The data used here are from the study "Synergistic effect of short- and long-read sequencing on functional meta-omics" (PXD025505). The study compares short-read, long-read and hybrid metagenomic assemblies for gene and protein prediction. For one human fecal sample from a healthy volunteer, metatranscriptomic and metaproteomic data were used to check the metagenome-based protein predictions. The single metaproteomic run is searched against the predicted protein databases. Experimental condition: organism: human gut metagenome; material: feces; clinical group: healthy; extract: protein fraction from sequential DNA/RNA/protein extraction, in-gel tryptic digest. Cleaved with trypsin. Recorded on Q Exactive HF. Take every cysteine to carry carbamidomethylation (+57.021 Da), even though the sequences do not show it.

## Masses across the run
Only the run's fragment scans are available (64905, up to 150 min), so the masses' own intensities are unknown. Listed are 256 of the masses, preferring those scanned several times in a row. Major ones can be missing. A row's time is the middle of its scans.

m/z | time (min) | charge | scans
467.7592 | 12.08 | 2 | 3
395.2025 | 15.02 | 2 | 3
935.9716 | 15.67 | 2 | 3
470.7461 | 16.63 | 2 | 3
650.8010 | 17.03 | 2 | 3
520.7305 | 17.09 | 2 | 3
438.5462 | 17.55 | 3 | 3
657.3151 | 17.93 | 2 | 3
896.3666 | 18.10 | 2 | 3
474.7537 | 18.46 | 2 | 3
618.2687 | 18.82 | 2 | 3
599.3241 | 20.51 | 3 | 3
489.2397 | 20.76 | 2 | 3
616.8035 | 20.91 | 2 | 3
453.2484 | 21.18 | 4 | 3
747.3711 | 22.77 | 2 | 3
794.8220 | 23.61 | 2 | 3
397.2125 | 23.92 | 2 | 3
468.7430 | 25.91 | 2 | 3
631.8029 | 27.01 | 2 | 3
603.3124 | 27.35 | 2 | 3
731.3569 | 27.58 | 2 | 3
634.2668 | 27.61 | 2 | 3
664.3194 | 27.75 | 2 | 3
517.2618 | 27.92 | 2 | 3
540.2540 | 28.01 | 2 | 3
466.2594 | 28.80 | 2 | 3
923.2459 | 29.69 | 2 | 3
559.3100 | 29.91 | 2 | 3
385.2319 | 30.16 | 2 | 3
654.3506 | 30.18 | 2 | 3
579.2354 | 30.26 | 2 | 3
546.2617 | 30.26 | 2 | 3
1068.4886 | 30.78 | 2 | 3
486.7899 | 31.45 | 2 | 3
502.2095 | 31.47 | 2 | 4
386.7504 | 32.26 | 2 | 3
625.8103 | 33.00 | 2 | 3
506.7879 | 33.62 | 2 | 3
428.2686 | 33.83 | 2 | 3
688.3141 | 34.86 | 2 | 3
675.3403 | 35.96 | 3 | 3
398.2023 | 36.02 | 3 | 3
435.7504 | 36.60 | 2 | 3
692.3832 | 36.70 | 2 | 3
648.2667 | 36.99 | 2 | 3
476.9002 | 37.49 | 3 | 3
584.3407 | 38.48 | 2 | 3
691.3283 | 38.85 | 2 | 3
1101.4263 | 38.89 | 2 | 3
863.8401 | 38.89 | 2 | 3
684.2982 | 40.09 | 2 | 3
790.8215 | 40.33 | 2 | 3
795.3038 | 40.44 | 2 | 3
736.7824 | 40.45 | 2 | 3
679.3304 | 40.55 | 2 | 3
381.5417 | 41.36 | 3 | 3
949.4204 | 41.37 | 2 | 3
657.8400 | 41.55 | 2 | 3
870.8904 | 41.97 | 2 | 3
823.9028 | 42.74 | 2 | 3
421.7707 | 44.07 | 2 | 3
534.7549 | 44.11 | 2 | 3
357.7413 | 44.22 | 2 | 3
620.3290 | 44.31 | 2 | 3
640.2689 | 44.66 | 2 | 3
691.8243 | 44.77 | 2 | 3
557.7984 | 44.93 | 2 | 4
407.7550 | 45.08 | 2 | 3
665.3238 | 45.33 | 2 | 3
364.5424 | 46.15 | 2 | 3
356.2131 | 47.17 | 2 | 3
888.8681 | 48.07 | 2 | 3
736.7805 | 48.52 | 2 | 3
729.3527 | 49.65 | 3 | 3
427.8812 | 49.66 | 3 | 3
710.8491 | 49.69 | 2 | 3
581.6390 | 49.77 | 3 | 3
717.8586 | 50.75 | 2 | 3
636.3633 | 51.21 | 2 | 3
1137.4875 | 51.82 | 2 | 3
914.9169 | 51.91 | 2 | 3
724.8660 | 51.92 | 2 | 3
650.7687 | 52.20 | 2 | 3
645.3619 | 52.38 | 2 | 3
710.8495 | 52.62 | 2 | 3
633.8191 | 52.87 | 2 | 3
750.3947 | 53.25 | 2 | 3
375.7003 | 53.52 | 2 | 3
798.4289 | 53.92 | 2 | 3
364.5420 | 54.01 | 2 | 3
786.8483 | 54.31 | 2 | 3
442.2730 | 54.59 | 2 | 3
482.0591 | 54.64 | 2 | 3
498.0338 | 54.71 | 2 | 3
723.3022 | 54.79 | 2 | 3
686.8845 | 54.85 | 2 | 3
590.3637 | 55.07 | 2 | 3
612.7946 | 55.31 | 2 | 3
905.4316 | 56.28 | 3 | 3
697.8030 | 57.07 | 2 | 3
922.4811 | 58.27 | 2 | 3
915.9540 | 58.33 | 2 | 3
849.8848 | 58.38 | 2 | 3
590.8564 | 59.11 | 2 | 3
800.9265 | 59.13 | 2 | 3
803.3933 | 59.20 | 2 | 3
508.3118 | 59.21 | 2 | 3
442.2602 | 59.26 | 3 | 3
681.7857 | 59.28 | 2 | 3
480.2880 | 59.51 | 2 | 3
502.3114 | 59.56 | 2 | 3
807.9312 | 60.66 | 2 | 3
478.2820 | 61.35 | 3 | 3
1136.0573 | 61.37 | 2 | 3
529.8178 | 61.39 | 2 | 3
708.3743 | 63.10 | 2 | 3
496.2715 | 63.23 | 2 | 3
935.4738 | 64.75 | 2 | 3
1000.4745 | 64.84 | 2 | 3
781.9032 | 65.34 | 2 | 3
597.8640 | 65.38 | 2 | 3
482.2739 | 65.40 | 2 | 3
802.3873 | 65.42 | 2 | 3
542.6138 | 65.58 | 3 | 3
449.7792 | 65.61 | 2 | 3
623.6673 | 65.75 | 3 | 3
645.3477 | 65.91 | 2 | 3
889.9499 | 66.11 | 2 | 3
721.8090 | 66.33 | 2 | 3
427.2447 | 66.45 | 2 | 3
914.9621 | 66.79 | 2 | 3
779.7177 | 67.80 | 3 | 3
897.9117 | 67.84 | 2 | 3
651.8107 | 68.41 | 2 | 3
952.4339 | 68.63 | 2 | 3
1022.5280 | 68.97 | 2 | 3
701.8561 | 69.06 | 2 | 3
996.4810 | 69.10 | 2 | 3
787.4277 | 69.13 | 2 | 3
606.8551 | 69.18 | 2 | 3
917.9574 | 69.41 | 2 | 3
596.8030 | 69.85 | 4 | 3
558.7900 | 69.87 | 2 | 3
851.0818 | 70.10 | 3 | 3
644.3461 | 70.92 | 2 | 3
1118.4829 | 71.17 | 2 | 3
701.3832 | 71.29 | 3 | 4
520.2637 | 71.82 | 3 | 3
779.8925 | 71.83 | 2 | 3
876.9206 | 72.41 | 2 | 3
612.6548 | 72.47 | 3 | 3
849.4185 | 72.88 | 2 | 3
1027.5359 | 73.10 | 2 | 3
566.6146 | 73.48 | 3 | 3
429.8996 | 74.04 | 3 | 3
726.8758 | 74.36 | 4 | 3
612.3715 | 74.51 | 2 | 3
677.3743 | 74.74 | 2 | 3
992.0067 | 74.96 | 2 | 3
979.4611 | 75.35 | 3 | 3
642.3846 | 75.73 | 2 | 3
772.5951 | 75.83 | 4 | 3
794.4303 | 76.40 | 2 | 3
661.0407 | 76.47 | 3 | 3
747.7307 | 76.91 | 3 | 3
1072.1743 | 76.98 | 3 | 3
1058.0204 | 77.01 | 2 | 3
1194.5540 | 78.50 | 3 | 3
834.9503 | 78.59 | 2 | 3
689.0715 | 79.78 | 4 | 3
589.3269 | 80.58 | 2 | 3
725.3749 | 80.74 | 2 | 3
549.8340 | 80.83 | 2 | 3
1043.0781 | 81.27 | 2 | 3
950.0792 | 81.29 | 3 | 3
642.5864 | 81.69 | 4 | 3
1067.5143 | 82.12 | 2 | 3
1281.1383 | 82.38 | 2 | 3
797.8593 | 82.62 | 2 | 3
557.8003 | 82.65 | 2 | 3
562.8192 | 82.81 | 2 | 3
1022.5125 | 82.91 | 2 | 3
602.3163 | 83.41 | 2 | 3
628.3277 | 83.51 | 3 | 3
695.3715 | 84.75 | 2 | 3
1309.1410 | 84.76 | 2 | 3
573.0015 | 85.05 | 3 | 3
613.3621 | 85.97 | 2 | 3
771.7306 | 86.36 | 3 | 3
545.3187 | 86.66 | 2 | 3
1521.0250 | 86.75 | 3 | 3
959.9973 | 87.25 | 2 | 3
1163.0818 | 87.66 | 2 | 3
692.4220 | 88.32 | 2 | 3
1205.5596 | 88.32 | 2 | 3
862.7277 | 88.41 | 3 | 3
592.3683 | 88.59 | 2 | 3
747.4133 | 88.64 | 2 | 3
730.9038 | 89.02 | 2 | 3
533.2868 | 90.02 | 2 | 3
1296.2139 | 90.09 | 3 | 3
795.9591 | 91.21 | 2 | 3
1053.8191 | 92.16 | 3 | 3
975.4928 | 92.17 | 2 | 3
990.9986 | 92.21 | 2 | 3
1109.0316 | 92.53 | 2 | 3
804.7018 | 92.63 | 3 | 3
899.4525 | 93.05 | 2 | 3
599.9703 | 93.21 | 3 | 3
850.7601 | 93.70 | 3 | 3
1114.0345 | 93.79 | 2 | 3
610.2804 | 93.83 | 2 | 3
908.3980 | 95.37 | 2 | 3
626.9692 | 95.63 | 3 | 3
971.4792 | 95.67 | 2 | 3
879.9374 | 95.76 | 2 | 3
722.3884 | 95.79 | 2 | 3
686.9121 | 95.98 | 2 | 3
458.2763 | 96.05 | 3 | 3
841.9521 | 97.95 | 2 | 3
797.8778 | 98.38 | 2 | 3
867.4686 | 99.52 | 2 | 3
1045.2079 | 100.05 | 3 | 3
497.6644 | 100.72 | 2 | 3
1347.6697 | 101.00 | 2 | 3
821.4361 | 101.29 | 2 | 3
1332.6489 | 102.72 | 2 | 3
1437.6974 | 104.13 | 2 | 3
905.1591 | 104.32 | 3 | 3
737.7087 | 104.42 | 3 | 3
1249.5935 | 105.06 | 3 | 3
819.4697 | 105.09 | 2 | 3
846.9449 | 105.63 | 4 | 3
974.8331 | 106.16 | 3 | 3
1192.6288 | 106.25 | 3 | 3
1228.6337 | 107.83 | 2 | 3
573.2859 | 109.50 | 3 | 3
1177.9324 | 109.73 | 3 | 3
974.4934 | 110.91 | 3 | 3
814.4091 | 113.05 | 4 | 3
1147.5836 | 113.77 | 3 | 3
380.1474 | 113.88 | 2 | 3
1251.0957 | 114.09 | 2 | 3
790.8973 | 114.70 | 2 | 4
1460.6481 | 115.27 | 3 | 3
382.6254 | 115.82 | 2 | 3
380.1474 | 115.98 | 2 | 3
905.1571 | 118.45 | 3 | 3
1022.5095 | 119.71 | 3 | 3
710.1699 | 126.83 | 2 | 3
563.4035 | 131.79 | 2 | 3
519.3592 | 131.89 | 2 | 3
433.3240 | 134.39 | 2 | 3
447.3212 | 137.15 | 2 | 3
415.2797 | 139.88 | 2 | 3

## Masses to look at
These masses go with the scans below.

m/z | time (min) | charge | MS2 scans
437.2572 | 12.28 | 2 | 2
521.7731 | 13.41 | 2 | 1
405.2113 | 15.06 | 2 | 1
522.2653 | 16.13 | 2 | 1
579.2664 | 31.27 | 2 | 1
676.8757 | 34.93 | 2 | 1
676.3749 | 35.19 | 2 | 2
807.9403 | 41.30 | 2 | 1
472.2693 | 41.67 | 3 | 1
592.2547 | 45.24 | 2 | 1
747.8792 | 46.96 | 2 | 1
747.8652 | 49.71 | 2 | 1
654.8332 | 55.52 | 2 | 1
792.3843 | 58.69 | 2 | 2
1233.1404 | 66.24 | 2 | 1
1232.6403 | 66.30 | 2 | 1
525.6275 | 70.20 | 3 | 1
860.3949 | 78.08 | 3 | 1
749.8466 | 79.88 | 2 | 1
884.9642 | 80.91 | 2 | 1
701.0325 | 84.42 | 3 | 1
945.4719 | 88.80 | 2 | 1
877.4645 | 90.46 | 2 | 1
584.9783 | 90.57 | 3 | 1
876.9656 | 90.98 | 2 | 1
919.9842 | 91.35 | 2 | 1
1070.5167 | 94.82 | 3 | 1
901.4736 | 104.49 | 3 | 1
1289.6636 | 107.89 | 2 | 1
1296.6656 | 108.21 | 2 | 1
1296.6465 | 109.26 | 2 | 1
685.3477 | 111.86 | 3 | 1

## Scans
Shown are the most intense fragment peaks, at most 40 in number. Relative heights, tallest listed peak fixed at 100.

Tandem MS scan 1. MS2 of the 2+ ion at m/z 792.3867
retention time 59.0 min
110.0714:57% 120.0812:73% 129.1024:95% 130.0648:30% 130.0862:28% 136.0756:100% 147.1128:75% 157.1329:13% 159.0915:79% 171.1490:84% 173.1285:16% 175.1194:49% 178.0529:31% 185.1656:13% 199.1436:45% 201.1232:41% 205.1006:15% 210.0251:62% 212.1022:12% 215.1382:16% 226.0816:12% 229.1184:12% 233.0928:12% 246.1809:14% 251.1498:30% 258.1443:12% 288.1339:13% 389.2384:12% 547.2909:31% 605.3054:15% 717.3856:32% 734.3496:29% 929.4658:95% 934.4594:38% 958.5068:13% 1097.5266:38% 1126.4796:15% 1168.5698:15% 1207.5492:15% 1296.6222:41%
Candidate sequences:
1. WTGAAYTVETDIEK - very strong
Ion assignments: y1-H2O+ at 129.1024; y1-NH3+ at 130.0862; imm(Y) at 136.0756; y1+ at 147.1128; imm(W) at 159.0915; y2-H2O+ at 258.1443; b2+ at 288.1339; y3+ at 389.2384; y5+ at 605.3054; y6+ at 734.3496; y8+ at 934.4594; y9+ at 1097.5266; y10+ at 1168.5698; y12+ at 1296.6222

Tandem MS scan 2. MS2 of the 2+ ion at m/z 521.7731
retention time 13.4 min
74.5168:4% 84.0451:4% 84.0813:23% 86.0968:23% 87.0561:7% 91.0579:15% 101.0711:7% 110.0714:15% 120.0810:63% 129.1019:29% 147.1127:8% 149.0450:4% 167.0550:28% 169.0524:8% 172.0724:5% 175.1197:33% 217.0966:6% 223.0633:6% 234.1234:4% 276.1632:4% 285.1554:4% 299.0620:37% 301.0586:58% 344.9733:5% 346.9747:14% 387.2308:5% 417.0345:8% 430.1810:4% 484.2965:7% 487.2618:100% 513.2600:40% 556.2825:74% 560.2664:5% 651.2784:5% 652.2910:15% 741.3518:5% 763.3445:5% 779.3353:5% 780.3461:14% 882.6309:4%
Candidate sequences:
1. NGLRDPNTR - strong
Ion assignments: imm(L/I) at 86.0968; a1+ at 87.0561; b2+ at 172.0724; y1+ at 175.1197; y2+ at 276.1632; b3+ at 285.1554; y4+ at 487.2618; precursor-NH3++ at 513.2600; b5+ at 556.2825; y6-NH3+ at 741.3518

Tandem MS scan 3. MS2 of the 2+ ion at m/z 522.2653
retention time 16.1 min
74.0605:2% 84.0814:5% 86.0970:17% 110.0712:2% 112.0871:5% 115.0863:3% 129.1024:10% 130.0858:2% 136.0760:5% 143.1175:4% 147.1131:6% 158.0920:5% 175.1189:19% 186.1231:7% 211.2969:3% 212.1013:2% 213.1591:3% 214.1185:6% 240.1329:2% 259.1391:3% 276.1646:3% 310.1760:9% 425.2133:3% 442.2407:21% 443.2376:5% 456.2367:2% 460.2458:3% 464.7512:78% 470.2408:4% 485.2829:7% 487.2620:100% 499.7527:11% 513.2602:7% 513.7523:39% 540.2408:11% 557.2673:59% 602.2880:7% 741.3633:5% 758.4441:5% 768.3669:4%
Against scan 2, the neutral mass is about 0.98 Da heavier. The peaks in common include that scan's y1+, y2+ and y4+. Moved by the same mass: scan 2's b5+ to 557.2673.
Candidate sequences:
1. N[Deamidated]GLRDPNTR - very strong
Ion assignments: imm(T) at 74.0605; imm(L/I) at 86.0970; imm(R-NH3) at 112.0871; y1-NH3+ at 158.0920; y1+ at 175.1189; int. PN at 212.1013; y2-NH3+ at 259.1391; y2+ at 276.1646; b4-NH3+ at 425.2133; b4+ at 442.2407; y8-NH3++ at 456.2367; y8++ at 464.7512; y4+ at 487.2620; precursor-H2O++ at 513.2602; precursor-NH3++ at 513.7523; b5-NH3+ at 540.2408; b5+ at 557.2673; y5+ at 602.2880; y6-NH3+ at 741.3633; b7+ at 768.3669

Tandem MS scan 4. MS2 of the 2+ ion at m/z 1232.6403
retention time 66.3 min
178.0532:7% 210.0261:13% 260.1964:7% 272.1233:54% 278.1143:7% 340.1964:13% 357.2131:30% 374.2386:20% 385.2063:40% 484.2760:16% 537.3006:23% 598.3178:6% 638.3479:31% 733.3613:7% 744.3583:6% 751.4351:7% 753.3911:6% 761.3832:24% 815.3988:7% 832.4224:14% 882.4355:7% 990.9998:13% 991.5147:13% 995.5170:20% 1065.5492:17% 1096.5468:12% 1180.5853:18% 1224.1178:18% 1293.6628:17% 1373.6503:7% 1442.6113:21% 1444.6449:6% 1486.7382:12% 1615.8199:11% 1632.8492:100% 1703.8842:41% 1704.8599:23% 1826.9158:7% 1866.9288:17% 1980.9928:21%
Candidate sequences:
1. AAEIVNYAPNKLDANEITYNIK - very strong
Ion assignments: y2+ at 260.1964; b3+ at 272.1233; int. NY at 278.1143; int. PNK at 340.1964; y3-NH3+ at 357.2131; y3+ at 374.2386; b4+ at 385.2063; b5+ at 484.2760; y4+ at 537.3006; b6+ at 598.3178; y5+ at 638.3479; b7-NH3+ at 744.3583; y6+ at 751.4351; b7+ at 761.3832; b8-NH3+ at 815.3988; b8+ at 832.4224; y17++ at 990.9998; y9+ at 1065.5492; y10+ at 1180.5853; precursor-NH3++ at 1224.1178; y11+ at 1293.6628; y14-NH3+ at 1615.8199; y14+ at 1632.8492; y15+ at 1703.8842; b17+ at 1826.9158; y16+ at 1866.9288; y17+ at 1980.9928

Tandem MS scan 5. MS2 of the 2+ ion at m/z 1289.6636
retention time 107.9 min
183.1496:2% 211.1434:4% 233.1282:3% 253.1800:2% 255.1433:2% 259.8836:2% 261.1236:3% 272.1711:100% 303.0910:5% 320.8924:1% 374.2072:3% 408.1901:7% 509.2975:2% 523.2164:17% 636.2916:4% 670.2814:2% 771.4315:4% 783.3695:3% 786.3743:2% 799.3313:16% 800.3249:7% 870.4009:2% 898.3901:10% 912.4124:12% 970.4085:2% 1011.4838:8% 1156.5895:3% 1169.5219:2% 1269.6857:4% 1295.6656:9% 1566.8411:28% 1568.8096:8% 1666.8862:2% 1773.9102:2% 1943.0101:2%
Candidate sequences:
1. IPYFDFEVPTVLNGVDTGILDPR as its M+1 isotope - strong
Ion assignments: a2+ at 183.1496; b2+ at 211.1434; int. PY-CO at 233.1282; y2-NH3+ at 255.1433; int. PY at 261.1236; y2+ at 272.1711; b3+ at 374.2072; int. PYF at 408.1901; int. PYFD at 523.2164; b5+ at 636.2916; int. PYFDF at 670.2814; y7+ at 771.4315; b6+ at 783.3695; int. PYFDFE at 799.3313; b7+ at 912.4124; b8+ at 1011.4838; y11+ at 1156.5895; y12+ at 1269.6857; y15+ at 1566.8411

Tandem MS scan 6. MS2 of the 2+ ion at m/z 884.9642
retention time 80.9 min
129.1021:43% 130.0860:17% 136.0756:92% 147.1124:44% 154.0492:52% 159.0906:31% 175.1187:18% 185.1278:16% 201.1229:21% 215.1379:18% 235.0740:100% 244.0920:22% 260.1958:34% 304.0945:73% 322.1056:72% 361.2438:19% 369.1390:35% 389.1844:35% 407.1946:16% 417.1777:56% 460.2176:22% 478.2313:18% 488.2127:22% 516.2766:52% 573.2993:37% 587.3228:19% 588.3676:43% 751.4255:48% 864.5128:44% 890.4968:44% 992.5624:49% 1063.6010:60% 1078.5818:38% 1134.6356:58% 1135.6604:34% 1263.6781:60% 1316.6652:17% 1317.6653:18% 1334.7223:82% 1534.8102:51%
Candidate sequences:
1. SM[Oxidation]SLAEAAQLYNLTLK - very strong
Ion assignments: y1-H2O+ at 129.1021; y1-NH3+ at 130.0860; imm(Y) at 136.0756; y1+ at 147.1124; int. LA at 185.1278; int. SL at 201.1229; int. LT at 215.1379; b2+ at 235.0740; y2+ at 260.1958; b3-H2O+ at 304.0945; b3+ at 322.1056; y3+ at 361.2438; b4-H2O+ at 417.1777; b5-H2O+ at 488.2127; y5+ at 588.3676; y6+ at 751.4255; y7+ at 864.5128; y8+ at 992.5624; y9+ at 1063.6010; y10+ at 1134.6356; y11+ at 1263.6781; y12+ at 1334.7223; y14+ at 1534.8102

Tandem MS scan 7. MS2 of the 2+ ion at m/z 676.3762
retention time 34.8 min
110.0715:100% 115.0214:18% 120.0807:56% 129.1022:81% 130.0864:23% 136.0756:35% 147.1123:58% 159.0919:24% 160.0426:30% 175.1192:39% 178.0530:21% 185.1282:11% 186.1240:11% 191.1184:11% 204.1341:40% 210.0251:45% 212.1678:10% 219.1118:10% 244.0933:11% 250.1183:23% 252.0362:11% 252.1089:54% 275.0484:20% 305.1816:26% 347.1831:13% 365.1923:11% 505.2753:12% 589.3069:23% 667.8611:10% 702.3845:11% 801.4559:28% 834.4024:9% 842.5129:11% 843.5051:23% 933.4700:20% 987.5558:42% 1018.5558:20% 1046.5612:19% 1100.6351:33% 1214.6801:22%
Candidate sequences:
1. HNLSVVLGQSAAR - very strong
Ion assignments: imm(H) at 110.0715; y1+ at 175.1192; b2+ at 252.1089; b3-H2O+ at 347.1831; b3+ at 365.1923; y6+ at 589.3069; precursor-NH3++ at 667.8611; y7+ at 702.3845; y8+ at 801.4559; y10+ at 987.5558; y11+ at 1100.6351; y12+ at 1214.6801

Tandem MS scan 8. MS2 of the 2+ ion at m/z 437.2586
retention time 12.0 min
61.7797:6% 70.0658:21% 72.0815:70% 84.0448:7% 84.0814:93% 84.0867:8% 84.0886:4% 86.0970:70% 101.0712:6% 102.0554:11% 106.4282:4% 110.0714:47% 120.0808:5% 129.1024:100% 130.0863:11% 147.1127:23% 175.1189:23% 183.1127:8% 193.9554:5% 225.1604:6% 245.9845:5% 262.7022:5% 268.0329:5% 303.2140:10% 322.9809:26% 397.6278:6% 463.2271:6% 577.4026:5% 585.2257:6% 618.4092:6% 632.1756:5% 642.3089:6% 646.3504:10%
Candidate sequences: no peptide assigned

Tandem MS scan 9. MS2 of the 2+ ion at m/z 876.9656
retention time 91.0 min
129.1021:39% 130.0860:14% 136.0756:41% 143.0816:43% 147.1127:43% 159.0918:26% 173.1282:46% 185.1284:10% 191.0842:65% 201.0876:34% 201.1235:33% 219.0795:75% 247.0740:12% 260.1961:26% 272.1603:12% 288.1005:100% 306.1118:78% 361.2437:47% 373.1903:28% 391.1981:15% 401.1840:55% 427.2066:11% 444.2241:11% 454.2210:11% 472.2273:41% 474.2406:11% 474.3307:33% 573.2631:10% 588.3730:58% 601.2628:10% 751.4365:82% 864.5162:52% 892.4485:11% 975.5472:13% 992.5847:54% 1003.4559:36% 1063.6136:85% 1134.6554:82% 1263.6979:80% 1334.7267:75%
Relative to scan 6, the neutral mass is about 16.00 Da lighter. Recurring here: scan 6's y5+, y6+, y7+, y8+, y9+, y10+, y11+ and y12+. Moved by the same mass: scan 6's b2+ to 219.0795, b3+ to 306.1118.
Candidate sequences:
1. SMSLAEAAQLYNLTLK - very strong
Ion assignments: y1-H2O+ at 129.1021; y1-NH3+ at 130.0860; imm(Y) at 136.0756; int. AA at 143.0816; y1+ at 147.1127; int. SL-CO at 173.1282; int. LA at 185.1284; a2+ at 191.0842; int. AE at 201.0876; int. SL at 201.1235; b2+ at 219.0795; y2+ at 260.1961; int. SLA at 272.1603; b3-H2O+ at 288.1005; b3+ at 306.1118; y3+ at 361.2437; int. LYN at 391.1981; b4-H2O+ at 401.1840; b5-H2O+ at 472.2273; y4+ at 474.3307; y5+ at 588.3730; b6-H2O+ at 601.2628; y6+ at 751.4365; y7+ at 864.5162; y8-NH3+ at 975.5472; y8+ at 992.5847; y9+ at 1063.6136; y10+ at 1134.6554; y11+ at 1263.6979; y12+ at 1334.7267

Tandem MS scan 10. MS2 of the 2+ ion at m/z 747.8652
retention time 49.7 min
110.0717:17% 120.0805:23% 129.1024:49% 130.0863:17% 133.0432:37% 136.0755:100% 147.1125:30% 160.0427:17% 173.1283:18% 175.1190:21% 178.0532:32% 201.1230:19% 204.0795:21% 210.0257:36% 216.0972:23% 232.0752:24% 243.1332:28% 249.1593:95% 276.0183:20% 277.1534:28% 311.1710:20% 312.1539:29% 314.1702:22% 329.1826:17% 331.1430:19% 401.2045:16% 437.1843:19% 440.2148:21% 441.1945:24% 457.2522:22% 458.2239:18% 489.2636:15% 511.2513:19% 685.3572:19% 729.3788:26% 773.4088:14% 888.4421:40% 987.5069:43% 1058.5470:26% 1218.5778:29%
Candidate sequences:
1. YLCAVDNGIDQVK - very strong
Ion assignments: y1-H2O+ at 129.1024; y1-NH3+ at 130.0863; imm(C(cam)) at 133.0432; imm(Y) at 136.0755; y1+ at 147.1125; int. CA-CO at 204.0795; int. CA at 232.0752; a2+ at 249.1593; b2+ at 277.1534; int. CAV at 331.1430; b3+ at 437.1843; y4+ at 489.2636; y7+ at 773.4088; y8+ at 888.4421; y9+ at 987.5069; y10+ at 1058.5470; y11+ at 1218.5778

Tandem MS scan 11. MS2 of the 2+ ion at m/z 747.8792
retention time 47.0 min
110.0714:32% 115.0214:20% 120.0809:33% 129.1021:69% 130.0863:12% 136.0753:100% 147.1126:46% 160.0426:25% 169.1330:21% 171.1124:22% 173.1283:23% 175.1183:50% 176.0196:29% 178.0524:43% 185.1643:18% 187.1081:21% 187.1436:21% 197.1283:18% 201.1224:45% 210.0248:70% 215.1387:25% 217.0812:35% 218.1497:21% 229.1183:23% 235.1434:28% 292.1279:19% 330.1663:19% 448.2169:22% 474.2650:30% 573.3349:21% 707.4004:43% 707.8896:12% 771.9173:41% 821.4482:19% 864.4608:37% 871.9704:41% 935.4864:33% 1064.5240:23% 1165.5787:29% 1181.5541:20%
Candidate sequences:
1. TDITEAYQVGGAAAK - very strong
Ion assignments: y1-H2O+ at 129.1021; y1-NH3+ at 130.0863; imm(Y) at 136.0753; y1+ at 147.1126; y2-NH3+ at 201.1224; b2+ at 217.0812; y2+ at 218.1497; b3+ at 330.1663; int. YQVG at 448.2169; y6+ at 474.2650; y7+ at 573.3349; y9+ at 864.4608; y10+ at 935.4864; y11+ at 1064.5240; y12+ at 1165.5787

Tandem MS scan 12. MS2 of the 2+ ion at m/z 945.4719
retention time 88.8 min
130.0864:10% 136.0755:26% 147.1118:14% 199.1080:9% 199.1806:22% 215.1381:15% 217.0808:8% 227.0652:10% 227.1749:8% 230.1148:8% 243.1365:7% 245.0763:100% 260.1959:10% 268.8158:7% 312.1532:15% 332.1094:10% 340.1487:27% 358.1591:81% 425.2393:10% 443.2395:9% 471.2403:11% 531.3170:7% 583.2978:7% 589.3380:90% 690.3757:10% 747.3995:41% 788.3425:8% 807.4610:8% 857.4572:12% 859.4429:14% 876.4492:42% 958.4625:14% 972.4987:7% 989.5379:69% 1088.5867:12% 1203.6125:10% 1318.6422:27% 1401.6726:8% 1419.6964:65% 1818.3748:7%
Candidate sequences:
1. EDLITDDVLEGTPTMLK - very strong
Ion assignments: y1-NH3+ at 130.0864; y1+ at 147.1118; int. TP at 199.1080; int. LI-CO at 199.1806; int. IT at 215.1381; a2+ at 217.0808; b2-H2O+ at 227.0652; int. LI at 227.1749; b2+ at 245.0763; y2+ at 260.1959; int. TDD at 332.1094; b3-H2O+ at 340.1487; b3+ at 358.1591; b4+ at 471.2403; y5+ at 589.3380; y6+ at 690.3757; y7+ at 747.3995; y8+ at 876.4492; y9-NH3+ at 972.4987; y9+ at 989.5379; y10+ at 1088.5867; y11+ at 1203.6125; y12+ at 1318.6422; y13-H2O+ at 1401.6726; y13+ at 1419.6964

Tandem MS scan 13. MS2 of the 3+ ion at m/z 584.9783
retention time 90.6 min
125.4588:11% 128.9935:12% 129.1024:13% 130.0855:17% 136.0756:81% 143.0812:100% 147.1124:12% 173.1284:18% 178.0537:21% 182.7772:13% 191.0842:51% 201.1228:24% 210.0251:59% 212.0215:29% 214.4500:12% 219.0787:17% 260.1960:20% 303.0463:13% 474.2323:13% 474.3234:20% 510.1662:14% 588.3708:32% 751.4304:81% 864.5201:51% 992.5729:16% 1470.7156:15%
The same neutral mass as scan 9, in a different charge state and at about the same time. The peaks in common include that scan's b2+, y1+, y2+, y4+, y5+, y6+, y7+ and y8+.
Candidate sequences:
1. SMSLAEAAQLYNLTLK - very strong
Ion assignments: y1-H2O+ at 129.1024; y1-NH3+ at 130.0855; imm(Y) at 136.0756; int. AA at 143.0812; y1+ at 147.1124; int. SL-CO at 173.1284; a2+ at 191.0842; int. SL at 201.1228; b2+ at 219.0787; y2+ at 260.1960; y4+ at 474.3234; y5+ at 588.3708; y6+ at 751.4304; y7+ at 864.5201; y8+ at 992.5729

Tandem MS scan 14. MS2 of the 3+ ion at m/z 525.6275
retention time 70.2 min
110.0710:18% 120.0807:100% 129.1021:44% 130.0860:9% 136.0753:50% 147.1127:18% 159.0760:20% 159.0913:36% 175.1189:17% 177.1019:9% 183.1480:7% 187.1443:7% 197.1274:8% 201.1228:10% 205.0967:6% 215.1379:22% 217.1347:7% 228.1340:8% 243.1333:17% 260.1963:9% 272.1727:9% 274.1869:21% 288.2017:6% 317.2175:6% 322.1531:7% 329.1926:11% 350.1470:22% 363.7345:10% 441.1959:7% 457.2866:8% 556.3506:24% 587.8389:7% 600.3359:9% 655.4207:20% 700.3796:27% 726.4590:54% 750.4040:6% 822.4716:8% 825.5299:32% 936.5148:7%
Candidate sequences:
1. GTLEYWVAVVKPGR - very strong
Ion assignments: imm(Y) at 136.0753; b2+ at 159.0760; imm(W) at 159.0913; y1+ at 175.1189; int. TL-CO at 187.1443; int. TL-H2O at 197.1274; int. TL at 215.1379; int. LE at 243.1333; int. YW-CO at 322.1531; y3+ at 329.1926; int. YW at 350.1470; y7++ at 363.7345; y4+ at 457.2866; y5+ at 556.3506; y10++ at 587.8389; y6+ at 655.4207; y12-NH3++ at 700.3796; y7+ at 726.4590; y8+ at 825.5299

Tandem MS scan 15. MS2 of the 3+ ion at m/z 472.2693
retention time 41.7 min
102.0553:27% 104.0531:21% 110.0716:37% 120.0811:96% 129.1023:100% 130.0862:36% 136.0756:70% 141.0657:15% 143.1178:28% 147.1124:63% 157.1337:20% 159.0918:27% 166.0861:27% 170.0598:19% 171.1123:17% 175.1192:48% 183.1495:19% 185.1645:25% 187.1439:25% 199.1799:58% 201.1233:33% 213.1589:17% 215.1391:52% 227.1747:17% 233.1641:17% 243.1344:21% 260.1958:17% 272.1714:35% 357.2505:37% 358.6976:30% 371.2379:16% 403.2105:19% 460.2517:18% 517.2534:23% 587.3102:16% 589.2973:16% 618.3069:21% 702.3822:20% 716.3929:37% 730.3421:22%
Candidate sequences:
1. KIIVEVNTNMPR as its M+1 isotope - strong
Ion assignments: imm(E) at 102.0553; imm(M) at 104.0531; y1+ at 175.1192; y2+ at 272.1714; y3+ at 403.2105; y4+ at 517.2534; y5+ at 618.3069

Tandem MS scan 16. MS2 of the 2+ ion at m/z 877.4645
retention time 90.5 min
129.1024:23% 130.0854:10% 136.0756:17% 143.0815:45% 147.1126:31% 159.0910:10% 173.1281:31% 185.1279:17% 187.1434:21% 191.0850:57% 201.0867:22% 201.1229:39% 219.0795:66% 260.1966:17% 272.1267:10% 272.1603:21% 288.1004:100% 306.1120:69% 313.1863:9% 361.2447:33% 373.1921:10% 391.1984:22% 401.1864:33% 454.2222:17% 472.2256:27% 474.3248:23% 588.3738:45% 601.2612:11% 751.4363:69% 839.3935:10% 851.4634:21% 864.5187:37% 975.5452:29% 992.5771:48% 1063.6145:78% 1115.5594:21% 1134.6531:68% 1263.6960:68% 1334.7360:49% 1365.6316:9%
Candidate sequences:
1. SMSLAEAAQLYNLTLK as its M+1 isotope - very strong
Ion assignments: y1-H2O+ at 129.1024; y1-NH3+ at 130.0854; imm(Y) at 136.0756; int. AA at 143.0815; y1+ at 147.1126; int. SL-CO at 173.1281; int. LA at 185.1279; a2+ at 191.0850; int. AE at 201.0867; int. SL at 201.1229; b2+ at 219.0795; y2+ at 260.1966; int. AEA at 272.1267; int. SLA at 272.1603; b3-H2O+ at 288.1004; b3+ at 306.1120; int. AQL at 313.1863; y3+ at 361.2447; int. LYN at 391.1984; b4-H2O+ at 401.1864; b5-H2O+ at 472.2256; y4+ at 474.3248; y5+ at 588.3738; b6-H2O+ at 601.2612; y6+ at 751.4363; y7+ at 864.5187; y8-NH3+ at 975.5452; y8+ at 992.5771; y9+ at 1063.6145; y10+ at 1134.6531; y11+ at 1263.6960; y12+ at 1334.7360

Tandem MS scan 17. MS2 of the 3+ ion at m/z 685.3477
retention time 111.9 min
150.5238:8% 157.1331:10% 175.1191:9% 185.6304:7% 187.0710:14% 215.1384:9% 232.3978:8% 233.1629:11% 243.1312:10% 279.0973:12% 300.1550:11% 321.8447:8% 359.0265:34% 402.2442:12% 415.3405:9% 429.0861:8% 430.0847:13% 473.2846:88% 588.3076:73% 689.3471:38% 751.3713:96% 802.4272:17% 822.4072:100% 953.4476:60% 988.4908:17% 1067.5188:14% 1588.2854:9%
Candidate sequences:
1. LADFIEIGELMAYDALNR - very strong
Ion assignments: a2+ at 157.1331; y1+ at 175.1191; int. AD at 187.0710; int. IE-CO at 215.1384; int. IE at 243.1312; int. YD at 279.0973; b3+ at 300.1550; y3+ at 402.2442; y4+ at 473.2846; y5+ at 588.3076; b6+ at 689.3471; y6+ at 751.3713; b7+ at 802.4272; y7+ at 822.4072; y8+ at 953.4476; b9+ at 988.4908

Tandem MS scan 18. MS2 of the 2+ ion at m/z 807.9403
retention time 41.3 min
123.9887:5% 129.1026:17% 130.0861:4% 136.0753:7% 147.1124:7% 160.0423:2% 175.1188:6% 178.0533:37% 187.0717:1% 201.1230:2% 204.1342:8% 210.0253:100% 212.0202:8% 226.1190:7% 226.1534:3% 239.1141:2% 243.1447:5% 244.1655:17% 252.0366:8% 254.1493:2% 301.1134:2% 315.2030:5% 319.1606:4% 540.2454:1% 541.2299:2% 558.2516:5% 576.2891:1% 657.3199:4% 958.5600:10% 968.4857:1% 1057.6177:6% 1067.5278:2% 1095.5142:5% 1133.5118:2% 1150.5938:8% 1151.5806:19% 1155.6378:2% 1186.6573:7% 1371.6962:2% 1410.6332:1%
Candidate sequences:
1. DANKEVGTGTLTLAPK - very strong
Ion assignments: y1-H2O+ at 129.1026; y1-NH3+ at 130.0861; y1+ at 147.1124; b2+ at 187.0717; y2-H2O+ at 226.1534; y2+ at 244.1655; b3+ at 301.1134; y3+ at 315.2030; b5-H2O+ at 540.2454; b5-NH3+ at 541.2299; b5+ at 558.2516; b6+ at 657.3199; y10+ at 958.5600; y11+ at 1057.6177; y12+ at 1186.6573; b14+ at 1371.6962

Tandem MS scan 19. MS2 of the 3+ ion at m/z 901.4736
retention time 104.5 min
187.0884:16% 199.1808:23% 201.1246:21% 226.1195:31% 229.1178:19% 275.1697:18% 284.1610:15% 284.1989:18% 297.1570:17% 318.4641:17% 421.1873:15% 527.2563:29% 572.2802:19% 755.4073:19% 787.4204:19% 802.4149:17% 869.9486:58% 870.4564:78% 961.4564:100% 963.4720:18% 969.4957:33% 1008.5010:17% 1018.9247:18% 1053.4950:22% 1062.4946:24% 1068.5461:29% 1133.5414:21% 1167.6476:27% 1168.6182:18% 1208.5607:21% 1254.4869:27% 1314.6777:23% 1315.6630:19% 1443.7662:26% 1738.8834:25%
Candidate sequences:
1. LLGTSAWYAPGAAGAFVVESILHDQK as its M+1 isotope - weak
Ion assignments: y3-NH3++ at 187.0884; a2+ at 199.1808; int. APG at 226.1195; y2+ at 275.1697; b3+ at 284.1989; int. APGA at 297.1570; int. AWY at 421.1873; y4+ at 527.2563; y17++ at 869.9486; y17++ isotope at 870.4564; y8+ at 969.4957; y10+ at 1167.6476; y17+ at 1738.8834

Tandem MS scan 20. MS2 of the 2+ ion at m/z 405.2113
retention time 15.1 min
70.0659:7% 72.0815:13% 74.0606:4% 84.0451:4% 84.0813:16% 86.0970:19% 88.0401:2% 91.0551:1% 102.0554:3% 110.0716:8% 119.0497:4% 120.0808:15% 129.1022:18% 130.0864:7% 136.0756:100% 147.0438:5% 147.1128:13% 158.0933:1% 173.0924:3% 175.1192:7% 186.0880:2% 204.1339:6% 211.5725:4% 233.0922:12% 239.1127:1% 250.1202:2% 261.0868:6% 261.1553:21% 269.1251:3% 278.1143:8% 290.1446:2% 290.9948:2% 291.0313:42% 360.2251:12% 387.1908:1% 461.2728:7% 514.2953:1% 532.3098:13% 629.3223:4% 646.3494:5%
Candidate sequences:
1. YNATVGGK - very strong
Ion assignments: imm(V) at 72.0815; imm(T) at 74.0606; imm(K-NH3) at 84.0813; y1-H2O+ at 129.1022; y1-NH3+ at 130.0864; imm(Y) at 136.0756; y1+ at 147.1128; int. NA-CO at 158.0933; int. AT at 173.0924; int. NA at 186.0880; y2+ at 204.1339; a2+ at 250.1202; b2-NH3+ at 261.0868; y3+ at 261.1553; b2+ at 278.1143; y4+ at 360.2251; y5+ at 461.2728; y6-H2O+ at 514.2953; y6+ at 532.3098; y7-NH3+ at 629.3223; y7+ at 646.3494

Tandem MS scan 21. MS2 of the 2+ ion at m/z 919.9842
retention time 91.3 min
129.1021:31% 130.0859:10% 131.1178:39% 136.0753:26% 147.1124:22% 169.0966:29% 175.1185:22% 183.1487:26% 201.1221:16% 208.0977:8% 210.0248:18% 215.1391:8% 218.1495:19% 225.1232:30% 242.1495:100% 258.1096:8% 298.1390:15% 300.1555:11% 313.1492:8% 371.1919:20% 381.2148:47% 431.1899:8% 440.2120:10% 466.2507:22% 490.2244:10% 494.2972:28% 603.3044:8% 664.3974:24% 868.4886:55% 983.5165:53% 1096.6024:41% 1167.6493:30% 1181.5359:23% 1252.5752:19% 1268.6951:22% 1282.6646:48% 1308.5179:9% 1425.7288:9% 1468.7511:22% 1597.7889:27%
Candidate sequences:
1. LQESVDALDGFGLIYAK - very strong
Ion assignments: y1-H2O+ at 129.1021; y1-NH3+ at 130.0859; imm(Y) at 136.0753; y1+ at 147.1124; y2-NH3+ at 201.1221; y2+ at 218.1495; b2-NH3+ at 225.1232; b2+ at 242.1495; int. QE at 258.1096; int. DAL at 300.1555; b3+ at 371.1919; y3+ at 381.2148; b4-H2O+ at 440.2120; y4+ at 494.2972; y6+ at 664.3974; y8+ at 868.4886; y9+ at 983.5165; y10+ at 1096.6024; y11+ at 1167.6493; y12+ at 1282.6646; y14+ at 1468.7511

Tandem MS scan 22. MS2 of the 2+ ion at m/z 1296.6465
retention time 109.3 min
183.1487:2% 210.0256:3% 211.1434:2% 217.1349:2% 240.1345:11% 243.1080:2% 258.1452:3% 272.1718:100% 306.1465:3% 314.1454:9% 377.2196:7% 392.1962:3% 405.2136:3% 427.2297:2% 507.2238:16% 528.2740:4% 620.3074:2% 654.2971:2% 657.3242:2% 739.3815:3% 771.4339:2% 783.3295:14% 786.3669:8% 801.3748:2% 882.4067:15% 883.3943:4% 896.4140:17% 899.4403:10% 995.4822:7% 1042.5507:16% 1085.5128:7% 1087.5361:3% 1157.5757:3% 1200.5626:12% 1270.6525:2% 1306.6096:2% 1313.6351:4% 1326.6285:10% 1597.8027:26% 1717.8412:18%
Candidate sequences:
1. IPFFDFEVPTELN[Deamidated]GVDTGILDPR - strong
Ion assignments: a2+ at 183.1487; b2+ at 211.1434; y2+ at 272.1718; int. PFF at 392.1962; int. PFFD at 507.2238; b5+ at 620.3074; y7+ at 771.4339; int. PFFDFE at 783.3295; b7+ at 896.4140; b8+ at 995.4822; y10+ at 1042.5507; y11+ at 1157.5757; y12+ at 1270.6525; y15+ at 1597.8027

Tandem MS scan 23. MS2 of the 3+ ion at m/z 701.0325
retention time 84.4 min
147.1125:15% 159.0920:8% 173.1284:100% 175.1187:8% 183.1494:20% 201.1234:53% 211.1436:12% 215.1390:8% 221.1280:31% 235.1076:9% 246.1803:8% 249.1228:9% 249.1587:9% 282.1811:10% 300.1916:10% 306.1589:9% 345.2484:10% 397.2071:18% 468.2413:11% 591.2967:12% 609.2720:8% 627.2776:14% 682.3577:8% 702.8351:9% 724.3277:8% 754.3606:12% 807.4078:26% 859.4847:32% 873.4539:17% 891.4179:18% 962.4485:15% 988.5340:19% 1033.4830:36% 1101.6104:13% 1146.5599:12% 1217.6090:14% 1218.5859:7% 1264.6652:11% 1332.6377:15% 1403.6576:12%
Candidate sequences:
1. SIVSTPLADAIAAHYGVEMR - very strong
Ion assignments: a2+ at 173.1284; y1+ at 175.1187; int. PL-CO at 183.1494; b2+ at 201.1234; int. PL at 211.1436; b3-H2O+ at 282.1811; b3+ at 300.1916; y2+ at 306.1589; int. PLAD at 397.2071; int. PLADA at 468.2413; y5+ at 591.2967; y6+ at 754.3606; y15++ at 807.4078; y7+ at 891.4179; y8+ at 962.4485; y9+ at 1033.4830; y10+ at 1146.5599; y11+ at 1217.6090; y12+ at 1332.6377; y13+ at 1403.6576

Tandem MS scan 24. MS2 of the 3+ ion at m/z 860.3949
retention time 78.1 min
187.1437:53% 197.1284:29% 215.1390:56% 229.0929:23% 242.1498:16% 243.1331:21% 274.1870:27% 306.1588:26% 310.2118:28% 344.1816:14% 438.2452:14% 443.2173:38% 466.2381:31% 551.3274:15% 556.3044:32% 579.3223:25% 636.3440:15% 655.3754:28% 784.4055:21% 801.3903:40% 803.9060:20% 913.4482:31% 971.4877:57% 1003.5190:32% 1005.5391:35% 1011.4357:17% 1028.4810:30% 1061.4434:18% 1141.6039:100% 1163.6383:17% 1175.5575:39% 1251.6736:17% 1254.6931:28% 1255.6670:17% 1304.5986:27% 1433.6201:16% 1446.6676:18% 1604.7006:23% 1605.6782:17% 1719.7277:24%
Candidate sequences:
1. ITLETSDVDGNEEFDEEVLHMR as its M+1 isotope - very strong
Ion assignments: a2+ at 187.1437; b2-H2O+ at 197.1284; b2+ at 215.1390; int. LE at 243.1331; y2+ at 306.1588; b3-H2O+ at 310.2118; int. TLE at 344.1816; y3+ at 443.2173; y4+ at 556.3044; y5+ at 655.3754; y6+ at 784.4055; y7+ at 913.4482; y8+ at 1028.4810; y18++ at 1061.4434; y9+ at 1175.5575; y10+ at 1304.5986; y11+ at 1433.6201; y13+ at 1604.7006; y14+ at 1719.7277

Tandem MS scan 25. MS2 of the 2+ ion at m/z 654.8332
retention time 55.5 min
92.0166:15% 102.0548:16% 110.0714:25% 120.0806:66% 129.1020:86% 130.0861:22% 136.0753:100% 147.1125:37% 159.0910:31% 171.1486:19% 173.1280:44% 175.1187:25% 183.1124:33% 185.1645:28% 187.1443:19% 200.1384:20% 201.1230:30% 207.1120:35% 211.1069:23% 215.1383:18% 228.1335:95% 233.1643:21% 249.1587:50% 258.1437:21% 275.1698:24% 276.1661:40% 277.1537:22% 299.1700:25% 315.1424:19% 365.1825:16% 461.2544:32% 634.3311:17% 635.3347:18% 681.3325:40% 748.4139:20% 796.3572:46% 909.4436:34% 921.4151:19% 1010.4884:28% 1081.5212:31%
Candidate sequences:
1. INATIDGYWQK - very strong
Ion assignments: y1-H2O+ at 129.1020; y1-NH3+ at 130.0861; imm(Y) at 136.0753; y1+ at 147.1125; imm(W) at 159.0910; int. TI-CO at 187.1443; a2+ at 200.1384; b2-NH3+ at 211.1069; int. TI at 215.1383; b2+ at 228.1335; y2-NH3+ at 258.1437; y2+ at 275.1698; b3+ at 299.1700; int. WQ at 315.1424; y5+ at 681.3325; y6+ at 796.3572; y7+ at 909.4436; y8+ at 1010.4884; y9+ at 1081.5212

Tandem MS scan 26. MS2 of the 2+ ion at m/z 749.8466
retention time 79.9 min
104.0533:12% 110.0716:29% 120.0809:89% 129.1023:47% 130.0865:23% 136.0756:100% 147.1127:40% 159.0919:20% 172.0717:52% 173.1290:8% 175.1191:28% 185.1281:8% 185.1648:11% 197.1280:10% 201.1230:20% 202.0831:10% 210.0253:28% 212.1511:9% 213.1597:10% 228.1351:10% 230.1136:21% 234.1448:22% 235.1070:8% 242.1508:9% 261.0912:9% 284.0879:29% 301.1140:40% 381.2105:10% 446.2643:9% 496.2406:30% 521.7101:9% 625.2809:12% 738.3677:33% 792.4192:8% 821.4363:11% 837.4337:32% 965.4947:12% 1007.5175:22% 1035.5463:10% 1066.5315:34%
Candidate sequences:
1. GNEMTQVLEDFSK as its M+1 isotope - very strong
Ion assignments: imm(M) at 104.0533; imm(F) at 120.0809; y1-H2O+ at 129.1023; y1-NH3+ at 130.0865; y1+ at 147.1127; b2+ at 172.0717; int. VL-CO at 185.1648; int. VL at 213.1597; int. QV at 228.1351; int. TQ at 230.1136; y2+ at 234.1448; int. FS at 235.1070; int. EM at 261.0912; b3-NH3+ at 284.0879; b3+ at 301.1140; y3+ at 381.2105; y4+ at 496.2406; y5+ at 625.2809; y6+ at 738.3677; y7+ at 837.4337; y8+ at 965.4947; y9+ at 1066.5315

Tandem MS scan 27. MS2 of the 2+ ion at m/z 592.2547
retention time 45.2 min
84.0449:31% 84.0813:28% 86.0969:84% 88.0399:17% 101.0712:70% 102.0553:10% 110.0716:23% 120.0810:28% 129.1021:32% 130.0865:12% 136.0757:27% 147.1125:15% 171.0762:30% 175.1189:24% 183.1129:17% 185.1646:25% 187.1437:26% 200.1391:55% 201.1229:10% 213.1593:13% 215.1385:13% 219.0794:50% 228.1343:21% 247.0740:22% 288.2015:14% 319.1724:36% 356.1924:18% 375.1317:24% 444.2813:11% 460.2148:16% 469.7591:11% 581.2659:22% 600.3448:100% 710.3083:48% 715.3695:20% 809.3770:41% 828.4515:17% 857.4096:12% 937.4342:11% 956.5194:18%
Candidate sequences:
1. DMQVEFDGSR - very strong
Ion assignments: imm(E-H2O) at 84.0449; a1+ at 88.0399; imm(Q) at 101.0712; imm(E) at 102.0553; imm(F) at 120.0810; y1+ at 175.1189; a2+ at 219.0794; b2+ at 247.0740; y3+ at 319.1724; b3+ at 375.1317; y8-H2O++ at 460.2148; y5+ at 581.2659; y6+ at 710.3083; y7+ at 809.3770; y8+ at 937.4342

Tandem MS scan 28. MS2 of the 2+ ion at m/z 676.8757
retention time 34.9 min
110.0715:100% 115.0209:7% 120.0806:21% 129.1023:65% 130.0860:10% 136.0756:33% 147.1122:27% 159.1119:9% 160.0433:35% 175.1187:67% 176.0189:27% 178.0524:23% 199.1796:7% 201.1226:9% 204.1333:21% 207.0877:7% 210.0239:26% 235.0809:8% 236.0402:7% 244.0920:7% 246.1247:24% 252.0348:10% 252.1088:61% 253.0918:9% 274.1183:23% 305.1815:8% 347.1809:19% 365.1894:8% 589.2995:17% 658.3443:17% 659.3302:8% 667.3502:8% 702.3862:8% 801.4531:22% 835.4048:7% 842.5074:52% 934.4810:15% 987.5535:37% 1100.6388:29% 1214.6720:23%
Candidate sequences:
1. HNLSVVLGQSAAR as its M+1 isotope - very strong
Ion assignments: imm(H) at 110.0715; y1+ at 175.1187; int. LS at 201.1226; b2-NH3+ at 235.0809; b2+ at 252.1088; b3-H2O+ at 347.1809; b3+ at 365.1894; y6+ at 589.2995; y7+ at 702.3862; y8+ at 801.4531; y10+ at 987.5535; y11+ at 1100.6388; y12+ at 1214.6720

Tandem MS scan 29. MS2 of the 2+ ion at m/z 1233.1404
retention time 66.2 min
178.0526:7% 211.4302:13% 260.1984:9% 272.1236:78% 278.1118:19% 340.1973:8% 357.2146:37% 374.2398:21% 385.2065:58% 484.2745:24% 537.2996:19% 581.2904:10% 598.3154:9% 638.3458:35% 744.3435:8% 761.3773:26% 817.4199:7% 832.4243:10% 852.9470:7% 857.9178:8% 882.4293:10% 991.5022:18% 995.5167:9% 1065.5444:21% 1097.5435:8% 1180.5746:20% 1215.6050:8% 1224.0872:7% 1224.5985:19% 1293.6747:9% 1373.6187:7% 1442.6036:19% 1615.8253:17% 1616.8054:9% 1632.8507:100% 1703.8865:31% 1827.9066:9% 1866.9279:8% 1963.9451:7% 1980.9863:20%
Candidate sequences:
1. AAEIVNYAPNKLDANEITYNIK as its M+1 isotope - very strong
Ion assignments: y2+ at 260.1984; b3+ at 272.1236; int. NY at 278.1118; int. PNK at 340.1973; y3-NH3+ at 357.2146; y3+ at 374.2398; b4+ at 385.2065; b5+ at 484.2745; y4+ at 537.2996; b6-NH3+ at 581.2904; b6+ at 598.3154; y5+ at 638.3458; b7-NH3+ at 744.3435; b7+ at 761.3773; b8+ at 832.4243; y9+ at 1065.5444; y10+ at 1180.5746; y11+ at 1293.6747; y14-NH3+ at 1615.8253; y14+ at 1632.8507; y15+ at 1703.8865; y16+ at 1866.9279; y17-NH3+ at 1963.9451; y17+ at 1980.9863

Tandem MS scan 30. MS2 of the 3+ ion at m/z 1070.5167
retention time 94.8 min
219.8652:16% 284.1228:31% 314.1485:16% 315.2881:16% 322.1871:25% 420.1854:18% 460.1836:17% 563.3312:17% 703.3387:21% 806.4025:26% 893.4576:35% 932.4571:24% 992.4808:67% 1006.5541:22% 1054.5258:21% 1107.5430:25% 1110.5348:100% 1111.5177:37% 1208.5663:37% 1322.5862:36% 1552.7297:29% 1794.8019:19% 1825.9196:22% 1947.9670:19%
Candidate sequences:
1. AYANQLWGDKLPADLGTANTDWQDQIFR as its M+2 isotope - very weak
2. AYANQ[Deamidated]LWGDKLPADLGTANTDWQDQIFR as its M+1 isotope - very weak
3. AYANQLWGDKLPADLGTAN[Deamidated]TDWQDQIFR as its M+1 isotope - very weak
4. AYAN[Deamidated]QLWGDKLPADLGTANTDWQDQIFR as its M+1 isotope - very weak
Either deamidation, or the instrument picked a heavier isotope.
Ion assignments, assuming the first: int. PAD at 284.1228; y2+ at 322.1871; b4+ at 420.1854; y4+ at 563.3312; y6+ at 806.4025; y7+ at 992.4808; y8+ at 1107.5430; y9+ at 1208.5663; y10+ at 1322.5862

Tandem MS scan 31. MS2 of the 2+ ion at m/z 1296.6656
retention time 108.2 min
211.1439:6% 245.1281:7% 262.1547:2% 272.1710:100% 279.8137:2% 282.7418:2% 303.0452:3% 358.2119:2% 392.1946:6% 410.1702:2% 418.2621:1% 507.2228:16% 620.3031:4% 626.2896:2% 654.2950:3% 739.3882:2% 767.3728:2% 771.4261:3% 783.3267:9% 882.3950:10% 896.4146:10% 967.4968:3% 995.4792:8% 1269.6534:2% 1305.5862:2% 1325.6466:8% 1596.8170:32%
Candidate sequences:
1. IPFFDFEVPTELNGVDTGILDPR as its M+1 isotope - strong
Ion assignments: b2+ at 211.1439; int. PF at 245.1281; y2+ at 272.1710; b3+ at 358.2119; int. PFF at 392.1946; int. FFD at 410.1702; int. PFFD at 507.2228; b5+ at 620.3031; b6+ at 767.3728; y7+ at 771.4261; int. PFFDFE at 783.3267; b7+ at 896.4146; b8+ at 995.4792; y15+ at 1596.8170

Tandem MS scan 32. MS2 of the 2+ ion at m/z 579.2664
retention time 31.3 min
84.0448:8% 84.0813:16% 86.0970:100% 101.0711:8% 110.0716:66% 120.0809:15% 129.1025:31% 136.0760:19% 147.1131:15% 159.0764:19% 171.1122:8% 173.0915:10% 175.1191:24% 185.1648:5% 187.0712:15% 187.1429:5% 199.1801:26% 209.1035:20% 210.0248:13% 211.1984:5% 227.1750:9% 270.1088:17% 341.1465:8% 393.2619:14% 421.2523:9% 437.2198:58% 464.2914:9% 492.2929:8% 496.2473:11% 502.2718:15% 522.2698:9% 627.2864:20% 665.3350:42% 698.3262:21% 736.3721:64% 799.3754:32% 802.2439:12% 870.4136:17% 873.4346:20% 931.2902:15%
Candidate sequences:
1. DATATAMYGTR - very strong
Ion assignments: imm(Y) at 136.0760; a2+ at 159.0764; y1+ at 175.1191; b2+ at 187.0712; b3-H2O+ at 270.1088; b4-H2O+ at 341.1465; y4+ at 496.2473; y5+ at 627.2864; y6+ at 698.3262; y7+ at 799.3754; y8+ at 870.4136

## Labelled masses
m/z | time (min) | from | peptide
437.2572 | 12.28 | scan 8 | unknown
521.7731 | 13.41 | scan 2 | NGLRDPNTR
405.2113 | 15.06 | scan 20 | YNATVGGK
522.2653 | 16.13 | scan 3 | N[Deamidated]GLRDPNTR
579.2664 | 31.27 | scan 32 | DATATAMYGTR
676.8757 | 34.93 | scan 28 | HNLSVVLGQSAAR as its M+1 isotope
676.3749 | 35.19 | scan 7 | HNLSVVLGQSAAR
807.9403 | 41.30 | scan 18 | DANKEVGTGTLTLAPK
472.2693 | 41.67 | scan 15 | KIIVEVNTNMPR as its M+1 isotope
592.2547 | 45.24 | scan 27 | DMQVEFDGSR
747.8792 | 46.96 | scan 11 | TDITEAYQVGGAAAK
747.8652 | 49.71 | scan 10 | YLCAVDNGIDQVK
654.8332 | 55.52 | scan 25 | INATIDGYWQK
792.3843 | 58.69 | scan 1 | WTGAAYTVETDIEK
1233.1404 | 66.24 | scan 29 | AAEIVNYAPNKLDANEITYNIK as its M+1 isotope
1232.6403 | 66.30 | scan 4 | AAEIVNYAPNKLDANEITYNIK
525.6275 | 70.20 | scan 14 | GTLEYWVAVVKPGR
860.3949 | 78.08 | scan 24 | ITLETSDVDGNEEFDEEVLHMR as its M+1 isotope
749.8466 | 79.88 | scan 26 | GNEMTQVLEDFSK as its M+1 isotope
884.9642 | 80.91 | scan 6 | SM[Oxidation]SLAEAAQLYNLTLK
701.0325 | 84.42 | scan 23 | SIVSTPLADAIAAHYGVEMR
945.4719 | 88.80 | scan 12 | EDLITDDVLEGTPTMLK
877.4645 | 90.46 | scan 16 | SMSLAEAAQLYNLTLK as its M+1 isotope
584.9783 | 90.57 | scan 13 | SMSLAEAAQLYNLTLK
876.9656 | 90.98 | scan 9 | SMSLAEAAQLYNLTLK
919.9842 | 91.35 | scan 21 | LQESVDALDGFGLIYAK
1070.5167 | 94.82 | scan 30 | AYANQLWGDKLPADLGTANTDWQDQIFR as its M+2 isotope (uncertain)
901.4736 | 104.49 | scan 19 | LLGTSAWYAPGAAGAFVVESILHDQK as its M+1 isotope (uncertain)
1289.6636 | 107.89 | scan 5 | IPYFDFEVPTVLNGVDTGILDPR as its M+1 isotope
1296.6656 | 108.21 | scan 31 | IPFFDFEVPTELNGVDTGILDPR as its M+1 isotope
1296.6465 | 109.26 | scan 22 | IPFFDFEVPTELN[Deamidated]GVDTGILDPR
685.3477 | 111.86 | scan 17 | LADFIEIGELMAYDALNR